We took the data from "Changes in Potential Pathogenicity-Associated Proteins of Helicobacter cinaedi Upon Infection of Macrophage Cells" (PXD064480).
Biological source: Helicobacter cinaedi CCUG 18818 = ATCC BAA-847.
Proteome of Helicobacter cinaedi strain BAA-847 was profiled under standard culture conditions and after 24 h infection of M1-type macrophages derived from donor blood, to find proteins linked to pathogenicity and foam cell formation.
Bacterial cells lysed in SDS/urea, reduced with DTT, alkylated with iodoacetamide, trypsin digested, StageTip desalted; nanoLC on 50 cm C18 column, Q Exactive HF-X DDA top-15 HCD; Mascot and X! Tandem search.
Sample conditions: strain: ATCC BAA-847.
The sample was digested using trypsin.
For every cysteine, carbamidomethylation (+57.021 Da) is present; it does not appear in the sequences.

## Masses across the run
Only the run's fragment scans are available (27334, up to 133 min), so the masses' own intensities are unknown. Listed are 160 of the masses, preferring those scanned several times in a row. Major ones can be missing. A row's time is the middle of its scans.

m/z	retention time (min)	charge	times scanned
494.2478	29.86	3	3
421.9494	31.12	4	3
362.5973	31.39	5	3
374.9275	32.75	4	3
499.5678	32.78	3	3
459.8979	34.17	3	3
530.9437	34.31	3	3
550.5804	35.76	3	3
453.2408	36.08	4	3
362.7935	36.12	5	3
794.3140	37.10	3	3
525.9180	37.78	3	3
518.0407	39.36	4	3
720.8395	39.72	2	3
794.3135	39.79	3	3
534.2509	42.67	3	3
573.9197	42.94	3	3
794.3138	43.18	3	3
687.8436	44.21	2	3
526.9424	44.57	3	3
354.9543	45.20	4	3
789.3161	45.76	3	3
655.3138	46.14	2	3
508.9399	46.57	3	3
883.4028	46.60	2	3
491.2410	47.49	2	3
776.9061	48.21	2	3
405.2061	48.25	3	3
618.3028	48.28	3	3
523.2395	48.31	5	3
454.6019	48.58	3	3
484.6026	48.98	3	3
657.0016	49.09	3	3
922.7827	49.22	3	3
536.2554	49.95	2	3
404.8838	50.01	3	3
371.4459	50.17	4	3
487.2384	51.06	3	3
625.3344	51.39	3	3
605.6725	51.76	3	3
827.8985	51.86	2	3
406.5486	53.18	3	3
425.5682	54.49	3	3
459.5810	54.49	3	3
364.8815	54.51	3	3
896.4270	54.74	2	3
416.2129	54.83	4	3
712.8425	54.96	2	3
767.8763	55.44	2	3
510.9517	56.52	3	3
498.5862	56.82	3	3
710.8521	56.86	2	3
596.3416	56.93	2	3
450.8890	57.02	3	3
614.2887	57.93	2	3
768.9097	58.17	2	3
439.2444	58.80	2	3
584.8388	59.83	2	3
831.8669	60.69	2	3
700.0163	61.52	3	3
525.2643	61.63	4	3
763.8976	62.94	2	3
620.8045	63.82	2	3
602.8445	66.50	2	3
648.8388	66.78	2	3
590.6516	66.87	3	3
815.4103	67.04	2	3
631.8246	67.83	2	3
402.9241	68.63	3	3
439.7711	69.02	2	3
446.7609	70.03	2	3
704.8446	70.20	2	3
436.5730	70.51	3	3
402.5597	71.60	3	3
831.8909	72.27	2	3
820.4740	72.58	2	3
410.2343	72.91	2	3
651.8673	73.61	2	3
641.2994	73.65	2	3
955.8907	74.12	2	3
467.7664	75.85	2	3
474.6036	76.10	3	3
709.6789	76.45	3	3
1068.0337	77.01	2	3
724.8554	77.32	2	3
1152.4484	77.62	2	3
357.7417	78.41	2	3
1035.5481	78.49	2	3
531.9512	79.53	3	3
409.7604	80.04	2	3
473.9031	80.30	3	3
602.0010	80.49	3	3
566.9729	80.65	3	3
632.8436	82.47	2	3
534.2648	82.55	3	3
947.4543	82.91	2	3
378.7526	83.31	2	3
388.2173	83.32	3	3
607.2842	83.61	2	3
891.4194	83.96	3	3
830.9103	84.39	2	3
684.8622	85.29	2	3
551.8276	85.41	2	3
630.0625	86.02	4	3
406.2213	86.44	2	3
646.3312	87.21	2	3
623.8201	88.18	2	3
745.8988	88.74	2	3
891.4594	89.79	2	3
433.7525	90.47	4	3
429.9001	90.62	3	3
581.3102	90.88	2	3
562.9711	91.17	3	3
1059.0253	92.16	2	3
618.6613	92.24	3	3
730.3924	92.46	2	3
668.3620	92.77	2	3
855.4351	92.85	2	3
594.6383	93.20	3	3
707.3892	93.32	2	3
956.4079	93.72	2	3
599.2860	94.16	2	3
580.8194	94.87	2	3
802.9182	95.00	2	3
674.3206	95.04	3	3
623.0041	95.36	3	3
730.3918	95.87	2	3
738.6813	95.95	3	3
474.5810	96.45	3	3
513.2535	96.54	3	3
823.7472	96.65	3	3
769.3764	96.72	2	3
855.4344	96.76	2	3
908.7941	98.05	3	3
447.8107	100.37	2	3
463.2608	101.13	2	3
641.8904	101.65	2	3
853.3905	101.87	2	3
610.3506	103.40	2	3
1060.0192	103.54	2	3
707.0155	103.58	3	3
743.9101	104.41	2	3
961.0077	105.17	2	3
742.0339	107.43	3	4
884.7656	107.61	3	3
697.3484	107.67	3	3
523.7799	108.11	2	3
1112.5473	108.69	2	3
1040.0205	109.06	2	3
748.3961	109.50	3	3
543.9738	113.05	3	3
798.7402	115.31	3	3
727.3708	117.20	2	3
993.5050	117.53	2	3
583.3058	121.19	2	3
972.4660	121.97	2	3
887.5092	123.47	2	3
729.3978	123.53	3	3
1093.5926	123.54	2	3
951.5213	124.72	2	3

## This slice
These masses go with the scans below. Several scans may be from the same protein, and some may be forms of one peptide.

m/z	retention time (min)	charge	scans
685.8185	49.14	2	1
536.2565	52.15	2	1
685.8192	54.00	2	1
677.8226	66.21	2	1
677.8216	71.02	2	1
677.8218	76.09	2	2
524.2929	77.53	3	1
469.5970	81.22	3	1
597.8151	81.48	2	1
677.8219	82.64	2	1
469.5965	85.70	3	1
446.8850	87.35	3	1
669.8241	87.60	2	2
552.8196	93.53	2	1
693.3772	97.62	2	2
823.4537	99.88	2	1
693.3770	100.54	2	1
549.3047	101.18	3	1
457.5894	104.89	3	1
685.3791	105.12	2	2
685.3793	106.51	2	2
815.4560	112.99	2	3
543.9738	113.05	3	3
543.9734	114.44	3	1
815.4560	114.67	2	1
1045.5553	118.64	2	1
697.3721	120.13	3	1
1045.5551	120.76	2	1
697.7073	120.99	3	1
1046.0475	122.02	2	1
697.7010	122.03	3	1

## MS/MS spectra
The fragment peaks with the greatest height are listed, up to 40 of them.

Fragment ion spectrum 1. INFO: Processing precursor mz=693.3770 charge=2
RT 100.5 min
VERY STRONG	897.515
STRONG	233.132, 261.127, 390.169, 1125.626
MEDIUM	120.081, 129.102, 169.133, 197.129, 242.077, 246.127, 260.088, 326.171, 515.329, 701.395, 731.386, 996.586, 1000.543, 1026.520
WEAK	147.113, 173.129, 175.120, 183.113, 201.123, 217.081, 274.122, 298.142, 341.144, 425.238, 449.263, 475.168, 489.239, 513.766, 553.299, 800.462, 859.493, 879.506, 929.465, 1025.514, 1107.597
Hits: {"M(ox)IEVPVGEAVLGR": "99%"}
Protein: ATP synthase subunit beta (atpD, A0AAI8QH18)
Assigned peaks: y(1) at 175.120, b(2)-CH4SO at 197.129, a(2) at 233.132, b(2) at 261.127, b(3)-CH4SO at 326.171, b(3) at 390.169, b(4)-CH4SO at 425.238, y(9)(2+) at 449.263, b(4) at 489.239, y(5) at 515.329, int(PVGEAV) at 553.299, y(7) at 701.395, y(8) at 800.462, y(9)-H2O at 879.506, y(9) at 897.515, y(10) at 996.586, y(11) at 1125.626

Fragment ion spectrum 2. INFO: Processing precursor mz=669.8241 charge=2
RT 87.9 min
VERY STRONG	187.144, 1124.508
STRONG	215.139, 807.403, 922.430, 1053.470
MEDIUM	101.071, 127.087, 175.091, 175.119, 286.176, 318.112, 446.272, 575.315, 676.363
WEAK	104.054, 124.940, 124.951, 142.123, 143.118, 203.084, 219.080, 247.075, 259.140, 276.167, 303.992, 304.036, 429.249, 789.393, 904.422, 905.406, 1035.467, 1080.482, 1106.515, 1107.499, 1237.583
Hits: {"TIAMDMTEGLTR": "99%"}
Protein: ATP synthase subunit beta (atpD, A0AAI8QH18)
Assigned peaks: imm M at 104.054, int(AM-CO) at 175.091, y(1) at 175.119, a(2) at 187.144, int(AM) at 203.084, b(2) at 215.139, int(MD-CO) at 219.080, int(MD) at 247.075, y(2)-NH3 at 259.140, y(2) at 276.167, b(3) at 286.176, int(AMD) at 318.112, y(4)-NH3 at 429.249, y(4) at 446.272, y(5) at 575.315, y(6) at 676.363, y(7)-H2O at 789.393, y(7) at 807.403, y(8)-H2O at 904.422, y(8)-NH3 at 905.406, y(8) at 922.430, y(9)-H2O at 1035.467, y(9) at 1053.470, y(10) at 1124.508, y(11) at 1237.583

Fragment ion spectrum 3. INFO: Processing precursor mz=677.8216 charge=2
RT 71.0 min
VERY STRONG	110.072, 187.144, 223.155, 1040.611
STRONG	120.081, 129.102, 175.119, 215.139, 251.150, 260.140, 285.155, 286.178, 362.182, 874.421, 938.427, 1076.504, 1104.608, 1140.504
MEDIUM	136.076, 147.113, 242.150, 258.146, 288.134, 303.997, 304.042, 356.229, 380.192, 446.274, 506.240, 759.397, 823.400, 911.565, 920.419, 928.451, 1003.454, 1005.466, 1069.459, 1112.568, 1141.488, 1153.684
Relative to scan 2, the neutral mass is about 15.99 Da heavier. The peaks in common include scan 2's b(2), b(3), y(1) and y(4). Moved by the same mass: scan 2's y(7) to 823.400, y(8) to 938.427, y(9) to 1069.459, y(10) to 1140.504.
Hits: {"TIAMDM(ox)TEGLTR": "99%"}
Protein: ATP synthase subunit beta (atpD, A0AAI8QH18)
Assigned peaks: y(1) at 175.119, a(2) at 187.144, b(2) at 215.139, b(3) at 286.178, y(4) at 446.274, y(7)-CH4SO at 759.397, y(7) at 823.400, y(8)-H2O at 920.419, y(8) at 938.427, y(9)-CH4SO at 1005.466, y(9) at 1069.459, y(10)-CH4SO at 1076.504, y(10) at 1140.504

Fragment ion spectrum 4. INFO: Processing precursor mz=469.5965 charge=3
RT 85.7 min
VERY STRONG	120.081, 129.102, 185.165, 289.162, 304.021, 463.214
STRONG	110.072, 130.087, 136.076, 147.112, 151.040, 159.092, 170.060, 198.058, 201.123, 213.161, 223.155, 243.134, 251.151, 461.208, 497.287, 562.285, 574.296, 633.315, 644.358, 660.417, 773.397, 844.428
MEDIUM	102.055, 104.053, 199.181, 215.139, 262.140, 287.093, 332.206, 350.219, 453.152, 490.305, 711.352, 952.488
Hits: {"LVLEVAAHLGDNR": "99%"}
Protein: ATP synthase subunit beta (atpD, A0AAI8QH18)
Assigned peaks: imm E at 102.055, imm H at 110.072, a(2) at 185.165, b(2) at 213.161, y(2) at 289.162, y(4) at 461.208, y(5) at 574.296, y(6) at 711.352, y(9) at 952.488
Looks chimeric with: HIVFFEAVGGSDK, 3+, precursor 469.24. Ions: y(1) at 147.112, b(2) at 251.151, y(2) at 262.140, b(3) at 350.219, y(5) at 463.214, b(4) at 497.287, y(6) at 562.285, b(5) at 644.358, b(6) at 773.397

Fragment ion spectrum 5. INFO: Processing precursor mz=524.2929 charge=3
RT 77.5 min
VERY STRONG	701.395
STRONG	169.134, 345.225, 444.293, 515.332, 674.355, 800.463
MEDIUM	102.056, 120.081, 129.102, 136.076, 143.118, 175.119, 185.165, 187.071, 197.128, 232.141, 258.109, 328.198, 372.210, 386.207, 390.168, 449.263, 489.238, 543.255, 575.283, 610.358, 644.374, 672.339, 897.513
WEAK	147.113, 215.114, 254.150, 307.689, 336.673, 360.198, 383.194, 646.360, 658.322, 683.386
Relative to scan 1, the neutral mass is about 185.12 Da heavier. Recurring here: scan 1's y(1), y(5), y(7), y(8), y(9) and y(9)(2+). Shifted by that mass: that scan's b(3) to 575.283 (b(5) here), b(4) to 674.355 (b(6) here).
Hits: {"GKM(ox)IEVPVGEAVLGR": "98%"}
Protein: ATP synthase subunit beta (atpD, A0AAI8QH18)
Assigned peaks: imm E at 102.056, int(VP-CO) at 169.134, y(1) at 175.119, int(GE) at 187.071, int(VP) at 197.128, y(2)-NH3 at 215.114, y(2) at 232.141, int(PVG) at 254.150, int(GEA) at 258.109, y(3)-NH3 at 328.198, y(3) at 345.225, int(PVGE) at 383.194, b(7)(2+) at 386.207, int(M(ox)IE) at 390.168, y(4) at 444.293, y(9)(2+) at 449.263, int(M(ox)IEV) at 489.238, y(5) at 515.332, b(5) at 575.283, b(6)-CH4SO at 610.358, y(6) at 644.374, a(6) at 646.360, b(6) at 674.355, y(7)-H2O at 683.386, y(7) at 701.395, y(8) at 800.463, y(9) at 897.513

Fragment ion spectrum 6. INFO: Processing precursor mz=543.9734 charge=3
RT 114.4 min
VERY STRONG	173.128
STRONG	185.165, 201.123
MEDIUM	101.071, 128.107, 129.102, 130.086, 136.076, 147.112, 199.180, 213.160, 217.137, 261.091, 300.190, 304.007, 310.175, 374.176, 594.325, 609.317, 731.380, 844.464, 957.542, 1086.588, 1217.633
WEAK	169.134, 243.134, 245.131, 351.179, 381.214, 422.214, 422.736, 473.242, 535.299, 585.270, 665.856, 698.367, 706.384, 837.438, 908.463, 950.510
Hits: {"TVVIMELIHNVAYK": "99%"}
Protein: ATP synthase subunit beta (atpD, A0AAI8QH18)
Assigned peaks: y(1)-H2O at 129.102, y(1)-NH3 at 130.086, imm Y at 136.076, y(1) at 147.112, a(2) at 173.128, int(VI-CO) at 185.165, b(2) at 201.123, int(VI) at 213.160, int(IM-CO) at 217.137, int(EL) at 243.134, int(IM) at 245.131, int(ME) at 261.091, b(3) at 300.190, y(2) at 310.175, int(HNV) at 351.179, y(3) at 381.214, int(HNVA) at 422.214, y(7)(2+) at 422.736, int(VIME) at 473.242, y(5) at 594.325, y(10)(2+) at 609.317, y(11)(2+) at 665.856, y(12)-H2O(2+) at 706.384, y(6) at 731.380, y(7) at 844.464, y(8) at 957.542, y(9) at 1086.588, y(10) at 1217.633

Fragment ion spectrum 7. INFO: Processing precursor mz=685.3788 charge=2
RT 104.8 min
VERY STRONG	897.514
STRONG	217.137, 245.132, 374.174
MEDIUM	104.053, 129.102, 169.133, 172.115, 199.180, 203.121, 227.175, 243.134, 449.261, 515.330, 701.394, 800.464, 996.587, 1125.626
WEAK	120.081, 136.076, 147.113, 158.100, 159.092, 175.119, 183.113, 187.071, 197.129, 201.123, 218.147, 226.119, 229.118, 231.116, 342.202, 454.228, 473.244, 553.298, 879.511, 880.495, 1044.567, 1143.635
Compared with scan 1, the neutral mass is about 16.00 Da lighter. Shared peaks include that scan's y(1), y(5), y(7), y(8), y(9), y(9)(2+), y(10) and y(11). Moved by the same mass: scan 1's b(2) to 245.132, b(3) to 374.174, b(4) to 473.244.
Hits: {"MIEVPVGEAVLGR": "99%"}
Protein: ATP synthase subunit beta (atpD, A0AAI8QH18)
Assigned peaks: imm M at 104.053, int(VP-CO) at 169.133, y(1) at 175.119, int(GE) at 187.071, int(VP) at 197.129, int(EV-CO) at 201.123, a(2) at 217.137, int(EV) at 229.118, int(IE) at 243.134, b(2) at 245.132, int(IEV) at 342.202, b(3) at 374.174, y(9)(2+) at 449.261, int(PVGEA) at 454.228, b(4) at 473.244, y(5) at 515.330, int(PVGEAV) at 553.298, y(7) at 701.394, y(8) at 800.464, y(9)-H2O at 879.511, y(9)-NH3 at 880.495, y(9) at 897.514, y(10) at 996.587, y(11) at 1125.626

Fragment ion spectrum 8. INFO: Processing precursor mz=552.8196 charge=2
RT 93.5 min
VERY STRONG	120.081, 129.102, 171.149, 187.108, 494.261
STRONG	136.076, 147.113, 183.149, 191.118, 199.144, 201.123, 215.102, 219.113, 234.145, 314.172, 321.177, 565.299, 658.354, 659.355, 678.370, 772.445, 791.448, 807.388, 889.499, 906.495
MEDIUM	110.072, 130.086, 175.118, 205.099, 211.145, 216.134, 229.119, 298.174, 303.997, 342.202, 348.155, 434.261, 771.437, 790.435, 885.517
Hits: {"VVDLLAPYSK": "99%"}
Protein: ATP synthase subunit beta (atpD, A0AAI8QH18)
Assigned peaks: y(1)-H2O at 129.102, y(1)-NH3 at 130.086, imm Y at 136.076, y(1) at 147.113, a(2) at 171.149, b(2) at 199.144, y(2)-H2O at 216.134, y(2) at 234.145, b(3) at 314.172, int(DLL) at 342.202, int(PYS) at 348.155, y(4) at 494.261, y(5) at 565.299, y(8) at 906.495
Looks chimeric with: DVVNEILSSK, 2+, precursor 552.30. Ions: b(2) at 215.102, y(3) at 321.177, y(4) at 434.261, y(7) at 790.435, y(8) at 889.499

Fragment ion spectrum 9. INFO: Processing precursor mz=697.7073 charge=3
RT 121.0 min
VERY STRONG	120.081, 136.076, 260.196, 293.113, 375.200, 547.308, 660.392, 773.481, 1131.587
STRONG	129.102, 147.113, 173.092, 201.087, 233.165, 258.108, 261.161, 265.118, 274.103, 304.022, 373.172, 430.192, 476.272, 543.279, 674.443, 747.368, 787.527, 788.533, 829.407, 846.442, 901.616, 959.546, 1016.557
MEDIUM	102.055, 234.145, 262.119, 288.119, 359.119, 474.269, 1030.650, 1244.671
Hits: {"IFNVTGDVIDGGELLATDLK with an M+1 precursor": "99%"}
Protein: ATP synthase subunit beta (atpD, A0AAI8QH18)
Assigned peaks: imm E at 102.055, imm F at 120.081, y(1)-H2O at 129.102, y(1) at 147.113, int(AT) at 173.092, a(2) at 233.165, y(2) at 260.196, b(2) at 261.161, int(FN) at 262.119, int(TGD) at 274.103, int(ATD) at 288.119, int(DGGE) at 359.119, int(VTGD) at 373.172, b(3) at 375.200, b(4) at 474.269, y(4) at 476.272, y(5) at 547.308, y(6) at 660.392, b(7) at 747.368, y(7) at 773.481, b(8)-NH3 at 829.407, b(8) at 846.442, y(9) at 959.546, y(10) at 1016.557, b(11) at 1131.587, y(12) at 1244.671

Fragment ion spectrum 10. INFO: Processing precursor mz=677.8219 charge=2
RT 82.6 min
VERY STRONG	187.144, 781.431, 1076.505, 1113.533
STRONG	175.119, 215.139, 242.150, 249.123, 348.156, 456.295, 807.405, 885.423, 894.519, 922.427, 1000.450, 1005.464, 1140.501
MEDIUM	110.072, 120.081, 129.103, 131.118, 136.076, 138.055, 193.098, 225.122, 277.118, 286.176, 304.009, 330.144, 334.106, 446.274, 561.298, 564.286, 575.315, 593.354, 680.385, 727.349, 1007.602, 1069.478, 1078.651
Same precursor as scan 3, but 12 min later. A modification may sit on another residue here, which would move the fragments between the two sites. The peaks in common include that scan's b(2), b(3), y(1), y(4), y(9) and y(10).
Hits: {"TIAM(ox)DMTEGLTR": "99%"}
Protein: ATP synthase subunit beta (atpD, A0AAI8QH18)
Assigned peaks: y(1) at 175.119, a(2) at 187.144, b(2) at 215.139, b(3) at 286.176, int(AM(ox)D) at 334.106, y(4) at 446.274, y(5) at 575.315, y(7) at 807.405, y(8) at 922.427, y(9)-CH4SO at 1005.464, y(9) at 1069.478, y(10)-CH4SO at 1076.505, y(10) at 1140.501
Looks chimeric with: IQLDGTYGNAFR, 2+, precursor 677.84. Ions: b(2) at 242.150, y(5) at 564.286, y(6) at 727.349, y(8) at 885.423, y(9) at 1000.450, y(10) at 1113.533

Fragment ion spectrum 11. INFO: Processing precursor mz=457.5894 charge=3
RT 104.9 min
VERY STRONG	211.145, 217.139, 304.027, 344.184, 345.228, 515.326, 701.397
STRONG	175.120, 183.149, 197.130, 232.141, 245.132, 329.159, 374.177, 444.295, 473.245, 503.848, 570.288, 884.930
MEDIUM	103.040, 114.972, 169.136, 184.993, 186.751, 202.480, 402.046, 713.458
Hits: {"MIEVPVGEAVLGR with an M+1 precursor": "99%"}
Protein: ATP synthase subunit beta (atpD, A0AAI8QH18)
Assigned peaks: int(VP-CO) at 169.136, y(1) at 175.120, int(VP) at 197.130, a(2) at 217.139, y(2) at 232.141, b(2) at 245.132, y(3) at 345.228, b(3) at 374.177, y(4) at 444.295, b(4) at 473.245, y(5) at 515.326, b(5) at 570.288, y(7) at 701.397

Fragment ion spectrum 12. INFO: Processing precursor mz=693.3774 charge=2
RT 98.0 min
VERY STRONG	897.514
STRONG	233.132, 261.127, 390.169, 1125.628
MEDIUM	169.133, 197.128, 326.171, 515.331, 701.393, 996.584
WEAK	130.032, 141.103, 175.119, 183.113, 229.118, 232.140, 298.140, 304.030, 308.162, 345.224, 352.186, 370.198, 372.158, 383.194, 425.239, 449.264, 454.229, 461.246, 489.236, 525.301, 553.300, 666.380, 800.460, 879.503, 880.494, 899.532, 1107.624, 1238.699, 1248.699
Same precursor as scan 1, but 3 min earlier. The peaks in common include scan 1's y(1), y(5), y(7), y(8), y(9), y(9)(2+), y(10) and y(11).
Hits: {"M(ox)IEVPVGEAVLGR": "99%"}
Protein: ATP synthase subunit beta (atpD, A0AAI8QH18)
Assigned peaks: y(1) at 175.119, b(2)-CH4SO at 197.128, int(EV) at 229.118, y(2) at 232.140, a(2) at 233.132, b(2) at 261.127, b(3)-CH4SO at 326.171, y(3) at 345.224, b(3)-H2O at 372.158, int(PVGE) at 383.194, b(3) at 390.169, b(4)-CH4SO at 425.239, y(9)(2+) at 449.264, int(PVGEA) at 454.229, a(4) at 461.246, b(4) at 489.236, y(5) at 515.331, int(PVGEAV) at 553.300, y(7) at 701.393, y(8) at 800.460, y(9)-H2O at 879.503, y(9)-NH3 at 880.494, y(9) at 897.514, y(10) at 996.584, y(11)-H2O at 1107.624, y(11) at 1125.628, y(12) at 1238.699

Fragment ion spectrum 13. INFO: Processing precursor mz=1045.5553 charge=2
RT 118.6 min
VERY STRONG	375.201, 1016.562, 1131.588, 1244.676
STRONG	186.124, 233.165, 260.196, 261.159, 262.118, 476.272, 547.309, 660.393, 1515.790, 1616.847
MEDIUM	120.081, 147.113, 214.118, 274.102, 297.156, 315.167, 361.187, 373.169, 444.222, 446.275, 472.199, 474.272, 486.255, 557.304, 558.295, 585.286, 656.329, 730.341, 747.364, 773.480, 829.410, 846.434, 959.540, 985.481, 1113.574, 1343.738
Hits: {"IFNVTGDVIDGGELLATDLK": "99%"}
Protein: ATP synthase subunit beta (atpD, A0AAI8QH18)
Assigned peaks: imm F at 120.081, y(1) at 147.113, int(NV-CO) at 186.124, int(NV) at 214.118, a(2) at 233.165, y(2) at 260.196, b(2) at 261.159, int(FN) at 262.118, int(TGD) at 274.102, int(NVT-H2O) at 297.156, int(NVT) at 315.167, int(FNV) at 361.187, int(VTGD) at 373.169, b(3) at 375.201, a(4) at 446.275, b(4) at 474.272, y(4) at 476.272, y(5) at 547.309, b(5)-H2O at 557.304, b(5)-NH3 at 558.295, y(6) at 660.393, b(7)-NH3 at 730.341, b(7) at 747.364, y(7) at 773.480, b(8)-NH3 at 829.410, b(8) at 846.434, y(9) at 959.540, y(10) at 1016.562, y(12) at 1244.676, y(13) at 1343.738, y(15) at 1515.790, y(16) at 1616.847

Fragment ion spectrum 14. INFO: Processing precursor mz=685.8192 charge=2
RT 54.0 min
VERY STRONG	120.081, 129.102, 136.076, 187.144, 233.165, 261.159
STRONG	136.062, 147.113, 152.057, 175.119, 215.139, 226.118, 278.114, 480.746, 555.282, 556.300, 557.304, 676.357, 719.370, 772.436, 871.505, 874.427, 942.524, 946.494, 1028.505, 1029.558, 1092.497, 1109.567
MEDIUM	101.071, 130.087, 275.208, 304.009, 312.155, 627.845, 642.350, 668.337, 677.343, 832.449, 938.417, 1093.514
Against scan 10, this peptide measures about 15.99 Da heavier. The peaks in common include that scan's b(2) and y(1). Moved by the same mass: scan 10's y(8) to 938.417.
Hits: {"TIAM(ox)DM(ox)TEGLTR": "90%"}
Protein: ATP synthase subunit beta (atpD, A0AAI8QH18)
Assigned peaks: y(1) at 175.119, a(2) at 187.144, b(2) at 215.139, y(5)-H2O at 557.304, y(6) at 676.357, y(8)-CH4SO at 874.427, y(8) at 938.417, y(10)-CH4SO at 1092.497

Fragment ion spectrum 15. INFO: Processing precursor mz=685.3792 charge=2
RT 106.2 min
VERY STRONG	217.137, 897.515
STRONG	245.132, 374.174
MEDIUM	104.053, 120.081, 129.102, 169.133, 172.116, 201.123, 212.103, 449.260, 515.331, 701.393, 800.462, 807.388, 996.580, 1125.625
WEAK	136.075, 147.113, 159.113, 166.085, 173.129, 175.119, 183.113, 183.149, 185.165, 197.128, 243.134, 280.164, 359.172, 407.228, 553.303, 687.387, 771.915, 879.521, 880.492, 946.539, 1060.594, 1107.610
The same precursor as scan 7. Recurring here: scan 7's y(1), y(5), y(7), y(8), y(9), y(9)(2+), y(10) and y(11).
Hits: {"MIEVPVGEAVLGR": "99%"}
Protein: ATP synthase subunit beta (atpD, A0AAI8QH18)
Assigned peaks: imm M at 104.053, int(VP-CO) at 169.133, y(1) at 175.119, int(VP) at 197.128, a(2) at 217.137, int(IE) at 243.134, b(2) at 245.132, b(3) at 374.174, y(9)(2+) at 449.260, y(5) at 515.331, y(7) at 701.393, y(8) at 800.462, y(9)-NH3 at 880.492, y(9) at 897.515, y(10) at 996.580, y(11)-H2O at 1107.610, y(11) at 1125.625

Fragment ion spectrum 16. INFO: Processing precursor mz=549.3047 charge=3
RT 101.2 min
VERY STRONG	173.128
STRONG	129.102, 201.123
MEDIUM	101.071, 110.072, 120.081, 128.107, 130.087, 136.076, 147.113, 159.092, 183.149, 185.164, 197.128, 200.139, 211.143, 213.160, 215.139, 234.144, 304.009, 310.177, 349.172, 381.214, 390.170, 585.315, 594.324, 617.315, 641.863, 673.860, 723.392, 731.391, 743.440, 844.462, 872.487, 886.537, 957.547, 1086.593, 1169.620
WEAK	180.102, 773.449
Relative to scan 6, the neutral mass is about 15.99 Da heavier. The peaks in common include scan 6's y(1), y(2), y(3), y(5), y(6), y(7), y(8) and y(9). Shifted by that mass, divided by the ion's charge: scan 6's y(10)(2+) to 617.315, y(11)(2+) to 673.860.
Hits: {"TVVIM(ox)ELIHNVAYK": "99%"}
Protein: ATP synthase subunit beta (atpD, A0AAI8QH18)
Assigned peaks: imm H at 110.072, y(1)-H2O at 129.102, y(1)-NH3 at 130.087, imm Y at 136.076, y(1) at 147.113, a(2) at 173.128, int(VI-CO) at 185.164, b(2) at 201.123, int(VI) at 213.160, y(2) at 310.177, y(3) at 381.214, int(IM(ox)E) at 390.170, y(10)-CH4SO(2+) at 585.315, y(5) at 594.324, y(10)(2+) at 617.315, y(11)-CH4SO(2+) at 641.863, y(11)(2+) at 673.860, y(12)(2+) at 723.392, y(6) at 731.391, y(7) at 844.462, y(8) at 957.547, y(9) at 1086.593

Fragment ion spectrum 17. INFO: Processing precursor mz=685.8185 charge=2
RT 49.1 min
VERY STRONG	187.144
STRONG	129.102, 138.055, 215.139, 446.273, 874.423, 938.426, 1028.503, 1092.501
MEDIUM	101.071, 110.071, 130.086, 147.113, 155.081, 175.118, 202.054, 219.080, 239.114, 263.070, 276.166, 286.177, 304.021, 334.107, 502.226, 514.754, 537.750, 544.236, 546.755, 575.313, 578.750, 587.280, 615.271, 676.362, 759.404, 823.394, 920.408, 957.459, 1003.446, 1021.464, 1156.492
The same precursor as scan 14, but 5 min earlier. Shared peaks include that scan's b(2), y(1), y(6) and y(8).
Hits: {"TIAM(ox)DM(ox)TEGLTR": "99%"}
Protein: ATP synthase subunit beta (atpD, A0AAI8QH18)
Assigned peaks: y(1) at 175.118, a(2) at 187.144, b(2) at 215.139, int(AM(ox)) at 219.080, int(M(ox)D) at 263.070, y(2) at 276.166, b(3) at 286.177, int(AM(ox)D) at 334.107, y(4) at 446.273, y(10)-CH4SO(2+) at 546.755, y(5) at 575.313, y(10)(2+) at 578.750, y(6) at 676.362, y(7) at 823.394, y(8)-CH4SO at 874.423, y(8)-H2O at 920.408, y(8) at 938.426, y(9)-CH4SO at 1021.464, y(10)-CH4SO at 1092.501, y(10) at 1156.492

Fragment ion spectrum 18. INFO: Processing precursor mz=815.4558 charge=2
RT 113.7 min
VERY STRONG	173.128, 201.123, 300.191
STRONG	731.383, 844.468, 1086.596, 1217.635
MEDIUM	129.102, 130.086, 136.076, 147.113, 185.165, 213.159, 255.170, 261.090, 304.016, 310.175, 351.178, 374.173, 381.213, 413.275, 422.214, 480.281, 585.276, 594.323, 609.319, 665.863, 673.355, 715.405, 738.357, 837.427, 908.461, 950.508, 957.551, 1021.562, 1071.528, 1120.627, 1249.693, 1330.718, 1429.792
The same neutral mass as scan 6, at another charge. Shared peaks include scan 6's y(5), y(6), y(7), y(8), y(9), y(10), y(10)(2+) and y(11)(2+).
Hits: {"TVVIMELIHNVAYK": "99%"}
Protein: ATP synthase subunit beta (atpD, A0AAI8QH18)
Assigned peaks: y(1)-H2O at 129.102, y(1)-NH3 at 130.086, imm Y at 136.076, y(1) at 147.113, a(2) at 173.128, int(VI-CO) at 185.165, b(2) at 201.123, int(VI) at 213.159, int(ME) at 261.090, b(3) at 300.191, y(2) at 310.175, int(HNV) at 351.178, int(IME) at 374.173, y(3) at 381.213, b(4) at 413.275, int(HNVA) at 422.214, y(4) at 480.281, y(5) at 594.323, y(10)(2+) at 609.319, y(11)(2+) at 665.863, b(6) at 673.355, y(6) at 731.383, y(7) at 844.468, y(8) at 957.551, y(9) at 1086.596, y(10) at 1217.635, b(11) at 1249.693, y(11) at 1330.718, y(12) at 1429.792

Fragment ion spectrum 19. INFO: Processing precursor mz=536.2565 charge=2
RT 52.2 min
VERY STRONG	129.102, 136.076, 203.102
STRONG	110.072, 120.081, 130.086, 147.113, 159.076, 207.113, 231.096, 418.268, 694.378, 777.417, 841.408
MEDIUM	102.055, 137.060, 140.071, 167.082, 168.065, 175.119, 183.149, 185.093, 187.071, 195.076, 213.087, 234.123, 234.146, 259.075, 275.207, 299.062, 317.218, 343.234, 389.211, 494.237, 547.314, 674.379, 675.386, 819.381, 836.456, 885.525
Hits: {"TEM(ox)FETGIK": "99%"}
Protein: ATP synthase subunit beta (atpD, A0AAI8QH18)
Assigned peaks: imm E at 102.055, imm F at 120.081, y(1)-H2O at 129.102, y(1)-NH3 at 130.086, y(1) at 147.113, a(2) at 203.102, b(2)-H2O at 213.087, b(2) at 231.096, y(3) at 317.218, y(4) at 418.268, y(5) at 547.314, y(6) at 694.378, y(7)-CH4SO at 777.417, y(7) at 841.408

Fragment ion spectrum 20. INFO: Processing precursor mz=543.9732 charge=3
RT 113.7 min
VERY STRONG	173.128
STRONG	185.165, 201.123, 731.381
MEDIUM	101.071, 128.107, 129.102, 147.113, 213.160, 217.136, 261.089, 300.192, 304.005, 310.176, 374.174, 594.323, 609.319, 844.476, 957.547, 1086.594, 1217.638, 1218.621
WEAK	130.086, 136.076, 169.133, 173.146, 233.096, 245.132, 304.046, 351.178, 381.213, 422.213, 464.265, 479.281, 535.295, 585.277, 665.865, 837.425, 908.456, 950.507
The same precursor as scan 6. The peaks in common include that scan's y(5), y(6), y(7), y(8), y(9), y(10), y(10)(2+) and y(11)(2+).
Hits: {"TVVIMELIHNVAYK": "99%"}
Protein: ATP synthase subunit beta (atpD, A0AAI8QH18)
Assigned peaks: y(1)-H2O at 129.102, y(1)-NH3 at 130.086, imm Y at 136.076, y(1) at 147.113, a(2) at 173.128, int(VI-CO) at 185.165, b(2) at 201.123, int(VI) at 213.160, int(IM-CO) at 217.136, int(ME-CO) at 233.096, int(IM) at 245.132, int(ME) at 261.089, b(3) at 300.192, y(2) at 310.176, int(HNV) at 351.178, int(IME) at 374.174, y(3) at 381.213, int(HNVA) at 422.213, y(8)(2+) at 479.281, y(9)-NH3(2+) at 535.295, y(5) at 594.323, y(10)(2+) at 609.319, y(11)(2+) at 665.865, y(6) at 731.381, y(7) at 844.476, y(8) at 957.547, y(9) at 1086.594, y(10) at 1217.638

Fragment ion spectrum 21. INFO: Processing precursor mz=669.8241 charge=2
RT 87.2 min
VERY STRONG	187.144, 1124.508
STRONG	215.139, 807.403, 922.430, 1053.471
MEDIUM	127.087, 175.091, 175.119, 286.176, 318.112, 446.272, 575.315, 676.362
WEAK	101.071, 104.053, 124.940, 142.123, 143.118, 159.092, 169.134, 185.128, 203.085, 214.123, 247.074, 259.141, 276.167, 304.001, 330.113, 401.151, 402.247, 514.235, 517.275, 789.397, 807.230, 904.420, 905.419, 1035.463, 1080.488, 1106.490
The same precursor as scan 2. Shared peaks include that scan's y(2), y(4), y(5), y(6), y(7), y(8), y(9) and y(10).
Hits: {"TIAMDMTEGLTR": "99%"}
Protein: ATP synthase subunit beta (atpD, A0AAI8QH18)
Assigned peaks: imm M at 104.053, int(AM-CO) at 175.091, y(1) at 175.119, int(IA) at 185.128, a(2) at 187.144, int(AM) at 203.085, b(2) at 215.139, int(MD) at 247.074, y(2)-NH3 at 259.141, y(2) at 276.167, b(3) at 286.176, int(AMD) at 318.112, y(4) at 446.272, b(5)-H2O at 514.235, y(5) at 575.315, y(6) at 676.362, y(7)-H2O at 789.397, y(7) at 807.403, y(8)-H2O at 904.420, y(8) at 922.430, y(9)-H2O at 1035.463, y(9) at 1053.471, y(10)-H2O at 1106.490, y(10) at 1124.508

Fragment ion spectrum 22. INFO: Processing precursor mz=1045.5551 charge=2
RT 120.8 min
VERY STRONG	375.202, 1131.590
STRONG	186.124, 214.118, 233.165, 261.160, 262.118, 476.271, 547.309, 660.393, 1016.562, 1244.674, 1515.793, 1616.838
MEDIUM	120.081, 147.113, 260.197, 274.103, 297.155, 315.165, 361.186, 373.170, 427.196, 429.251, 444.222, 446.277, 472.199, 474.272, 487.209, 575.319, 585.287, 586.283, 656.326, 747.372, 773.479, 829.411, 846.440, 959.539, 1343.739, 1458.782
The same precursor as scan 13, but 2 min later. Shared peaks include that scan's y(6), y(7), y(9), y(10), y(12), y(13), y(15) and y(16).
Hits: {"IFNVTGDVIDGGELLATDLK": "99%"}
Protein: ATP synthase subunit beta (atpD, A0AAI8QH18)
Assigned peaks: imm F at 120.081, y(1) at 147.113, int(NV-CO) at 186.124, int(NV) at 214.118, a(2) at 233.165, y(2) at 260.197, b(2) at 261.160, int(FN) at 262.118, int(TGD) at 274.103, int(NVT-H2O) at 297.155, int(NVT) at 315.165, int(FNV) at 361.186, int(VTGD) at 373.170, b(3) at 375.202, a(4) at 446.277, b(4) at 474.272, y(4) at 476.271, y(5) at 547.309, b(5) at 575.319, y(6) at 660.393, b(7) at 747.372, y(7) at 773.479, b(8)-NH3 at 829.411, b(8) at 846.440, y(9) at 959.539, y(10) at 1016.562, y(12) at 1244.674, y(13) at 1343.739, y(14) at 1458.782, y(15) at 1515.793, y(16) at 1616.838

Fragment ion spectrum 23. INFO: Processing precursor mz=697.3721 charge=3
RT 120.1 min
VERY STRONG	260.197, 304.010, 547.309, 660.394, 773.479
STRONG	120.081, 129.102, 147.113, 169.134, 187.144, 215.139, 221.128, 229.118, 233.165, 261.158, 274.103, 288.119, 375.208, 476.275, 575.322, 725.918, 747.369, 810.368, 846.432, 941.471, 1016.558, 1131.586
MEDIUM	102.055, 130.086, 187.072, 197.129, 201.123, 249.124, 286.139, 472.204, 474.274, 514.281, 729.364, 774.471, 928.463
Same neutral mass as scan 22, at another charge. The peaks in common include scan 22's b(8), y(1), y(2), y(4), y(5), y(6), y(7) and y(10).
Hits: {"IFNVTGDVIDGGELLATDLK": "99%"}
Protein: ATP synthase subunit beta (atpD, A0AAI8QH18)
Assigned peaks: imm E at 102.055, imm F at 120.081, y(1)-H2O at 129.102, y(1)-NH3 at 130.086, y(1) at 147.113, int(GE) at 187.072, int(VT) at 201.123, int(ID) at 229.118, a(2) at 233.165, y(2) at 260.197, b(2) at 261.158, int(TGD) at 274.103, int(IDG) at 286.139, int(ATD) at 288.119, b(3) at 375.208, b(4) at 474.274, y(4) at 476.275, y(5) at 547.309, b(5) at 575.322, y(6) at 660.394, b(7)-H2O at 729.364, b(7) at 747.369, y(7) at 773.479, b(8) at 846.432, y(10) at 1016.558, b(11) at 1131.586

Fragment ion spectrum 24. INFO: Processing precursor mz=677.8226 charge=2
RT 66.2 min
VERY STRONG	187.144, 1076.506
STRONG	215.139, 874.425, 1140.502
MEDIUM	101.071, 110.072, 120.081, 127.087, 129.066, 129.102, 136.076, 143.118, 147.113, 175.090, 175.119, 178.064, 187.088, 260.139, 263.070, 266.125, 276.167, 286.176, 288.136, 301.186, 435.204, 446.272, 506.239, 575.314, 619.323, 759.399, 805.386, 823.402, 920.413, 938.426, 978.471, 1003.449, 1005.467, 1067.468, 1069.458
The same precursor as scan 10, but 16 min earlier. A modification may sit on another residue here, which would move the fragments between the two sites. Recurring here: that scan's b(2), b(3), y(1), y(4), y(5), y(9) and y(10).
Hits: {"TIAMDM(ox)TEGLTR": "99%"}
Protein: ATP synthase subunit beta (atpD, A0AAI8QH18)
Assigned peaks: y(1) at 175.119, a(2) at 187.144, b(2) at 215.139, int(DM(ox)) at 263.070, y(2) at 276.167, b(3) at 286.176, y(4) at 446.272, y(5) at 575.314, y(7)-CH4SO at 759.399, y(7)-H2O at 805.386, y(7) at 823.402, y(8)-CH4SO at 874.425, y(8)-H2O at 920.413, y(8) at 938.426, y(9)-CH4SO at 1005.467, y(9) at 1069.458, y(10)-CH4SO at 1076.506, y(10) at 1140.502

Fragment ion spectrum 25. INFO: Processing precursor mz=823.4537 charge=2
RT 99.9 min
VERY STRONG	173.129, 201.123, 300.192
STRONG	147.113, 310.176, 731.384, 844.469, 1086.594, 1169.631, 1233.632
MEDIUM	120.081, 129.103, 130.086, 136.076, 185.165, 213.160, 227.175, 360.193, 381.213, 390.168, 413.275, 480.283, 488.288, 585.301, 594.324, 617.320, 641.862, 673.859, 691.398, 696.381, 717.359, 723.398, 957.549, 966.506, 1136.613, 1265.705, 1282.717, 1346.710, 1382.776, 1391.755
The same neutral mass as scan 16, in a different charge state. Recurring here: scan 16's y(5), y(6), y(7), y(8), y(9), y(10)(2+), y(11)(2+) and y(12)(2+).
Hits: {"TVVIM(ox)ELIHNVAYK": "99%"}
Protein: ATP synthase subunit beta (atpD, A0AAI8QH18)
Assigned peaks: y(1)-H2O at 129.103, y(1)-NH3 at 130.086, imm Y at 136.076, y(1) at 147.113, a(2) at 173.129, int(VI-CO) at 185.165, b(2) at 201.123, int(VI) at 213.160, int(LI) at 227.175, b(3) at 300.192, y(2) at 310.176, int(VIM(ox)) at 360.193, y(3) at 381.213, int(IM(ox)E) at 390.168, b(4) at 413.275, y(4) at 480.283, y(5) at 594.324, y(10)(2+) at 617.320, y(11)-CH4SO(2+) at 641.862, y(11)(2+) at 673.859, y(12)-CH4SO(2+) at 691.398, y(12)(2+) at 723.398, y(6) at 731.384, y(7) at 844.469, y(8) at 957.549, y(9) at 1086.594, y(10)-CH4SO at 1169.631, y(10) at 1233.632, b(11) at 1265.705, y(11)-CH4SO at 1282.717, y(11) at 1346.710

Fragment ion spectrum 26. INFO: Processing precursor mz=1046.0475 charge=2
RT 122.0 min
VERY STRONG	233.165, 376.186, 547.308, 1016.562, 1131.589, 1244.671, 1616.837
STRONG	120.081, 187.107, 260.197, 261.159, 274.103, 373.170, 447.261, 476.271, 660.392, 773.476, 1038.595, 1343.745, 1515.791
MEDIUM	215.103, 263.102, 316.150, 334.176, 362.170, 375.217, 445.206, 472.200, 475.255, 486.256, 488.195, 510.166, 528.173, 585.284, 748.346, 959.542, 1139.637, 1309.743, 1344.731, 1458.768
Relative to scan 13, this peptide measures about 0.98 Da heavier. Recurring here: scan 13's y(6), y(7), y(9), y(10), y(12), y(13), y(15) and y(16). Moved by the same mass: scan 13's b(3) to 376.186, b(4) to 475.255, b(7) to 748.346.
Hits: {"IFN(deam)VTGDVIDGGELLATDLK": "99%"}
Protein: ATP synthase subunit beta (atpD, A0AAI8QH18)
Assigned peaks: imm F at 120.081, int(N(deam)V-CO) at 187.107, int(N(deam)V) at 215.103, a(2) at 233.165, y(2) at 260.197, b(2) at 261.159, int(FN(deam)) at 263.102, int(TGD) at 274.103, int(N(deam)VT) at 316.150, int(FN(deam)V) at 362.170, int(N(deam)VTG) at 373.170, b(3) at 376.186, a(4) at 447.261, b(4) at 475.255, y(4) at 476.271, y(5) at 547.308, y(6) at 660.392, b(7) at 748.346, y(7) at 773.476, y(9) at 959.542, y(10) at 1016.562, y(11) at 1131.589, y(12) at 1244.671, y(13) at 1343.745, y(14) at 1458.768, y(15) at 1515.791, y(16) at 1616.837

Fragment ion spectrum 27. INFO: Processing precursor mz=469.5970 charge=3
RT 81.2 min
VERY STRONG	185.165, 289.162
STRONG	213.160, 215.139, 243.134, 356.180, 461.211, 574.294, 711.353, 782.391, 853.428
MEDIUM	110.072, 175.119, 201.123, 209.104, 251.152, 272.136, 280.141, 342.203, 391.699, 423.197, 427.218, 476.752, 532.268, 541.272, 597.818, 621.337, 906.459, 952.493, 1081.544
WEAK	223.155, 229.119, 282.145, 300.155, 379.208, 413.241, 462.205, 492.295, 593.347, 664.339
The same precursor as scan 4, but 4 min earlier. The peaks in common include scan 4's b(2), y(2), y(4), y(5), y(6) and y(9).
Hits: {"LVLEVAAHLGDNR": "99%"}
Protein: ATP synthase subunit beta (atpD, A0AAI8QH18)
Assigned peaks: imm H at 110.072, y(1) at 175.119, a(2) at 185.165, int(EV-CO) at 201.123, int(AH) at 209.104, b(2) at 213.160, int(LE-CO) at 215.139, int(HL-CO) at 223.155, int(EV) at 229.119, int(LE) at 243.134, int(HL) at 251.152, y(2)-NH3 at 272.136, int(AAH) at 280.141, int(EVA-H2O) at 282.145, y(2) at 289.162, int(EVA) at 300.155, int(VLE) at 342.203, y(6)(2+) at 356.180, int(VAAH) at 379.208, y(7)(2+) at 391.699, int(LEVA) at 413.241, int(HLGD) at 423.197, y(8)(2+) at 427.218, y(4) at 461.211, y(9)(2+) at 476.752, y(10)-H2O(2+) at 532.268, y(10)(2+) at 541.272, y(5) at 574.294, y(11)(2+) at 597.818, y(6) at 711.353, y(7) at 782.391, y(8) at 853.428, y(9) at 952.493, y(10) at 1081.544

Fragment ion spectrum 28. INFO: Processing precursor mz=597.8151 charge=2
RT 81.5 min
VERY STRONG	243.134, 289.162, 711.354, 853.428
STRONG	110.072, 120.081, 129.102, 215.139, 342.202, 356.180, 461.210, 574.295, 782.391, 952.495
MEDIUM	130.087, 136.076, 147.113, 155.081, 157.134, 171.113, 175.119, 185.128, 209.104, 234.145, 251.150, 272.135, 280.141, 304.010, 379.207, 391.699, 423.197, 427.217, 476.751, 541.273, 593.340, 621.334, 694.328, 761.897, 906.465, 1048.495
Relative to scan 4, this peptide measures about 212.15 Da lighter. Recurring here: that scan's y(2), y(4), y(5), y(6) and y(9).
Hits: {"LEVAAHLGDNR": "99%"}
Protein: ATP synthase subunit beta (atpD, A0AAI8QH18)
Assigned peaks: imm H at 110.072, int(VA) at 171.113, y(1) at 175.119, int(AH) at 209.104, a(2) at 215.139, b(2) at 243.134, int(HL) at 251.150, y(2)-NH3 at 272.135, int(AAH) at 280.141, y(2) at 289.162, b(3) at 342.202, y(6)(2+) at 356.180, int(VAAH) at 379.207, y(7)(2+) at 391.699, int(HLGD) at 423.197, y(8)(2+) at 427.217, y(4) at 461.210, y(9)(2+) at 476.751, y(10)(2+) at 541.273, y(5) at 574.295, a(6) at 593.340, b(6) at 621.334, y(6)-NH3 at 694.328, y(6) at 711.354, y(7) at 782.391, y(8) at 853.428, b(9) at 906.465, y(9) at 952.495

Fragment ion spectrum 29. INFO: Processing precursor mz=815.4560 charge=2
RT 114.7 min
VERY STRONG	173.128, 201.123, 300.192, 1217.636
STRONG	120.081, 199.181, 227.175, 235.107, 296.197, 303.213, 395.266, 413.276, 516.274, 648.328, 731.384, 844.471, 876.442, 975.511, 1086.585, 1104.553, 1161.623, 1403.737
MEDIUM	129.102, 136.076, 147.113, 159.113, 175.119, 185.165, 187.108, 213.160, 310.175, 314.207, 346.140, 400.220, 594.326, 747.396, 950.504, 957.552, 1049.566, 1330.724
The same neutral mass as scan 20, in a different charge state. Shared peaks include that scan's y(1), y(2), y(5), y(6), y(7), y(8), y(9) and y(10).
Hits: {"TVVIMELIHNVAYK": "99%"}
Protein: ATP synthase subunit beta (atpD, A0AAI8QH18)
Assigned peaks: y(1)-H2O at 129.102, imm Y at 136.076, y(1) at 147.113, a(2) at 173.128, int(VI-CO) at 185.165, b(2) at 201.123, int(VI) at 213.160, int(AY) at 235.107, b(3) at 300.192, y(2) at 310.175, b(4)-H2O at 395.266, b(4) at 413.276, y(5) at 594.326, y(6) at 731.384, y(7) at 844.471, y(8) at 957.552, y(9) at 1086.585, y(10) at 1217.636, y(11) at 1330.724
Looks chimeric with: LISVIEVEVSESVAR, 2+, precursor 815.46. Ions: y(1) at 175.119, b(2) at 227.175, b(3) at 314.207, y(6) at 648.328, y(7) at 747.396, y(8) at 876.442, y(9) at 975.511, y(10) at 1104.553, y(13) at 1403.737

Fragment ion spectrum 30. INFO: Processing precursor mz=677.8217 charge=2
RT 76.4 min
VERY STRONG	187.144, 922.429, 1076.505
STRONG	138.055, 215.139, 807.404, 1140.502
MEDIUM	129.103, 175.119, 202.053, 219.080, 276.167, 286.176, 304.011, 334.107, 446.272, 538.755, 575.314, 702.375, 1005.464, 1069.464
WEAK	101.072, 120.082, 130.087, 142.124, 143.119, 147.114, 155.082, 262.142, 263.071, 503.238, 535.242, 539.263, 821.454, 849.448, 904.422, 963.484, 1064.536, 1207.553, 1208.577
The same precursor as scan 3, but 5 min later. A modification may sit on another residue here, which would move the fragments between the two sites. Recurring here: scan 3's b(2), b(3), y(1), y(4), y(9) and y(10).
Hits: {"TIAM(ox)DMTEGLTR": "99%"}
Protein: ATP synthase subunit beta (atpD, A0AAI8QH18)
Assigned peaks: y(1) at 175.119, a(2) at 187.144, b(2) at 215.139, int(AM(ox)) at 219.080, int(M(ox)D) at 263.071, y(2) at 276.167, b(3) at 286.176, int(AM(ox)D) at 334.107, y(4) at 446.272, y(9)-CH4SO(2+) at 503.238, y(9)(2+) at 535.242, y(5) at 575.314, y(7) at 807.404, y(8)-H2O at 904.422, y(8) at 922.429, y(9)-CH4SO at 1005.464, y(9) at 1069.464, y(10)-CH4SO at 1076.505, y(10) at 1140.502

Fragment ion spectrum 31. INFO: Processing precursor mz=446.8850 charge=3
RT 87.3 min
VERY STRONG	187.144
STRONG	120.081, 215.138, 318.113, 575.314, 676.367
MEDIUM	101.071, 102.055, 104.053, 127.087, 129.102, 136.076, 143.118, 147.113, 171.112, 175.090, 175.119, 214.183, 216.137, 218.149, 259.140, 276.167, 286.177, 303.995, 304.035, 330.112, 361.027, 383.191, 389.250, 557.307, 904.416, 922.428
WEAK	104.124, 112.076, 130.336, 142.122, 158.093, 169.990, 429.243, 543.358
Same neutral mass as scan 2, at another charge. The peaks in common include scan 2's b(2), b(3), y(1), y(2), y(5), y(6) and y(8).
Hits: {"TIAMDMTEGLTR": "99%"}
Protein: ATP synthase subunit beta (atpD, A0AAI8QH18)
Assigned peaks: imm E at 102.055, imm M at 104.053, int(GL-CO) at 143.118, y(1)-NH3 at 158.093, int(GL) at 171.112, y(1) at 175.119, a(2) at 187.144, b(2) at 215.138, y(2)-NH3 at 259.140, y(2) at 276.167, b(3) at 286.177, int(AMD) at 318.113, y(3) at 389.250, y(4)-NH3 at 429.243, y(5)-H2O at 557.307, y(5) at 575.314, y(6) at 676.367, y(8)-H2O at 904.416, y(8) at 922.428

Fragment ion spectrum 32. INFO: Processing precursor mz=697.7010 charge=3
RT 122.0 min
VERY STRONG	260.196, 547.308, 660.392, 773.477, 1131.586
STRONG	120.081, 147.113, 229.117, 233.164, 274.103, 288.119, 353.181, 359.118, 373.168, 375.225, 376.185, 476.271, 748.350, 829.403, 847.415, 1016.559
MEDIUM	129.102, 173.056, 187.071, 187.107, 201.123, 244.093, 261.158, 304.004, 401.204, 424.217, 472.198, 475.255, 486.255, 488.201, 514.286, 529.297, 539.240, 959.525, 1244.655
The same neutral mass as scan 26, in a different charge state and at about the same time. The peaks in common include that scan's b(7), y(2), y(4), y(5), y(6), y(7), y(10) and y(11).
Hits: {"IFN(deam)VTGDVIDGGELLATDLK": "99%"}
Protein: ATP synthase subunit beta (atpD, A0AAI8QH18)
Assigned peaks: imm F at 120.081, y(1)-H2O at 129.102, y(1) at 147.113, int(GD) at 173.056, int(GE) at 187.071, int(VT) at 201.123, int(ID) at 229.117, a(2) at 233.164, int(GGE) at 244.093, y(2) at 260.196, b(2) at 261.158, int(TGD) at 274.103, int(ATD) at 288.119, int(DGGE) at 359.118, y(3) at 375.225, b(3) at 376.185, int(LATD) at 401.204, b(4) at 475.255, y(4) at 476.271, y(5)-H2O at 529.297, y(5) at 547.308, y(6) at 660.392, b(7) at 748.350, y(7) at 773.477, b(8)-H2O at 829.403, b(8) at 847.415, y(10) at 1016.559, y(11) at 1131.586

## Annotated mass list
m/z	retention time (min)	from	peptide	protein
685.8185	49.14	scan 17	TIAM(ox)DM(ox)TEGLTR	atpD
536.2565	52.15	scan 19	TEM(ox)FETGIK	atpD
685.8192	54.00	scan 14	TIAM(ox)DM(ox)TEGLTR	atpD
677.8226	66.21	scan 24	TIAMDM(ox)TEGLTR	atpD
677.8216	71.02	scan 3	TIAMDM(ox)TEGLTR	atpD
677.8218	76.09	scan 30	TIAM(ox)DMTEGLTR	atpD
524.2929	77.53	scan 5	GKM(ox)IEVPVGEAVLGR	atpD
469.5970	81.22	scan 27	LVLEVAAHLGDNR	atpD
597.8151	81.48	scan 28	LEVAAHLGDNR	atpD
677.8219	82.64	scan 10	TIAM(ox)DMTEGLTR	atpD
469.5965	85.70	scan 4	LVLEVAAHLGDNR	atpD
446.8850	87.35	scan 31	TIAMDMTEGLTR	atpD
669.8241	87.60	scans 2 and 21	TIAMDMTEGLTR	atpD
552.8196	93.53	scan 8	VVDLLAPYSK	atpD
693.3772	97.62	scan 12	M(ox)IEVPVGEAVLGR	atpD
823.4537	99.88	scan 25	TVVIM(ox)ELIHNVAYK	atpD
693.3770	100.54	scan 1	M(ox)IEVPVGEAVLGR	atpD
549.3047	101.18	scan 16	TVVIM(ox)ELIHNVAYK	atpD
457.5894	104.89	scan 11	MIEVPVGEAVLGR with an M+1 precursor	atpD
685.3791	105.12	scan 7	MIEVPVGEAVLGR	atpD
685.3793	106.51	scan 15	MIEVPVGEAVLGR	atpD
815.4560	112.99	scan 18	TVVIMELIHNVAYK	atpD
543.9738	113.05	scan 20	TVVIMELIHNVAYK	atpD
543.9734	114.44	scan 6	TVVIMELIHNVAYK	atpD
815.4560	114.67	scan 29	TVVIMELIHNVAYK	atpD
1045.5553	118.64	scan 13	IFNVTGDVIDGGELLATDLK	atpD
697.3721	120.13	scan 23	IFNVTGDVIDGGELLATDLK	atpD
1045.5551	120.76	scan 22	IFNVTGDVIDGGELLATDLK	atpD
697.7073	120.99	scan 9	IFNVTGDVIDGGELLATDLK with an M+1 precursor	atpD
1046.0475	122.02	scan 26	IFN(deam)VTGDVIDGGELLATDLK	atpD
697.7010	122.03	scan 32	IFN(deam)VTGDVIDGGELLATDLK	atpD

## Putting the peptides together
- Scans 1, 2, 3, 4, 5, 6, 7, 8, 9, 10, 11, 12, 13, 14, 15, 16, 17, 18, 19, 20, 21, 22, 23, 24, 25, 26, 27, 28, 29, 30, 31 and 32: 9 peptides of ATP synthase subunit beta (atpD, A0AAI8QH18). These scans cover residues 41-53, 56-67, 75-109, 126-144 and 159-172 of its 466 residues.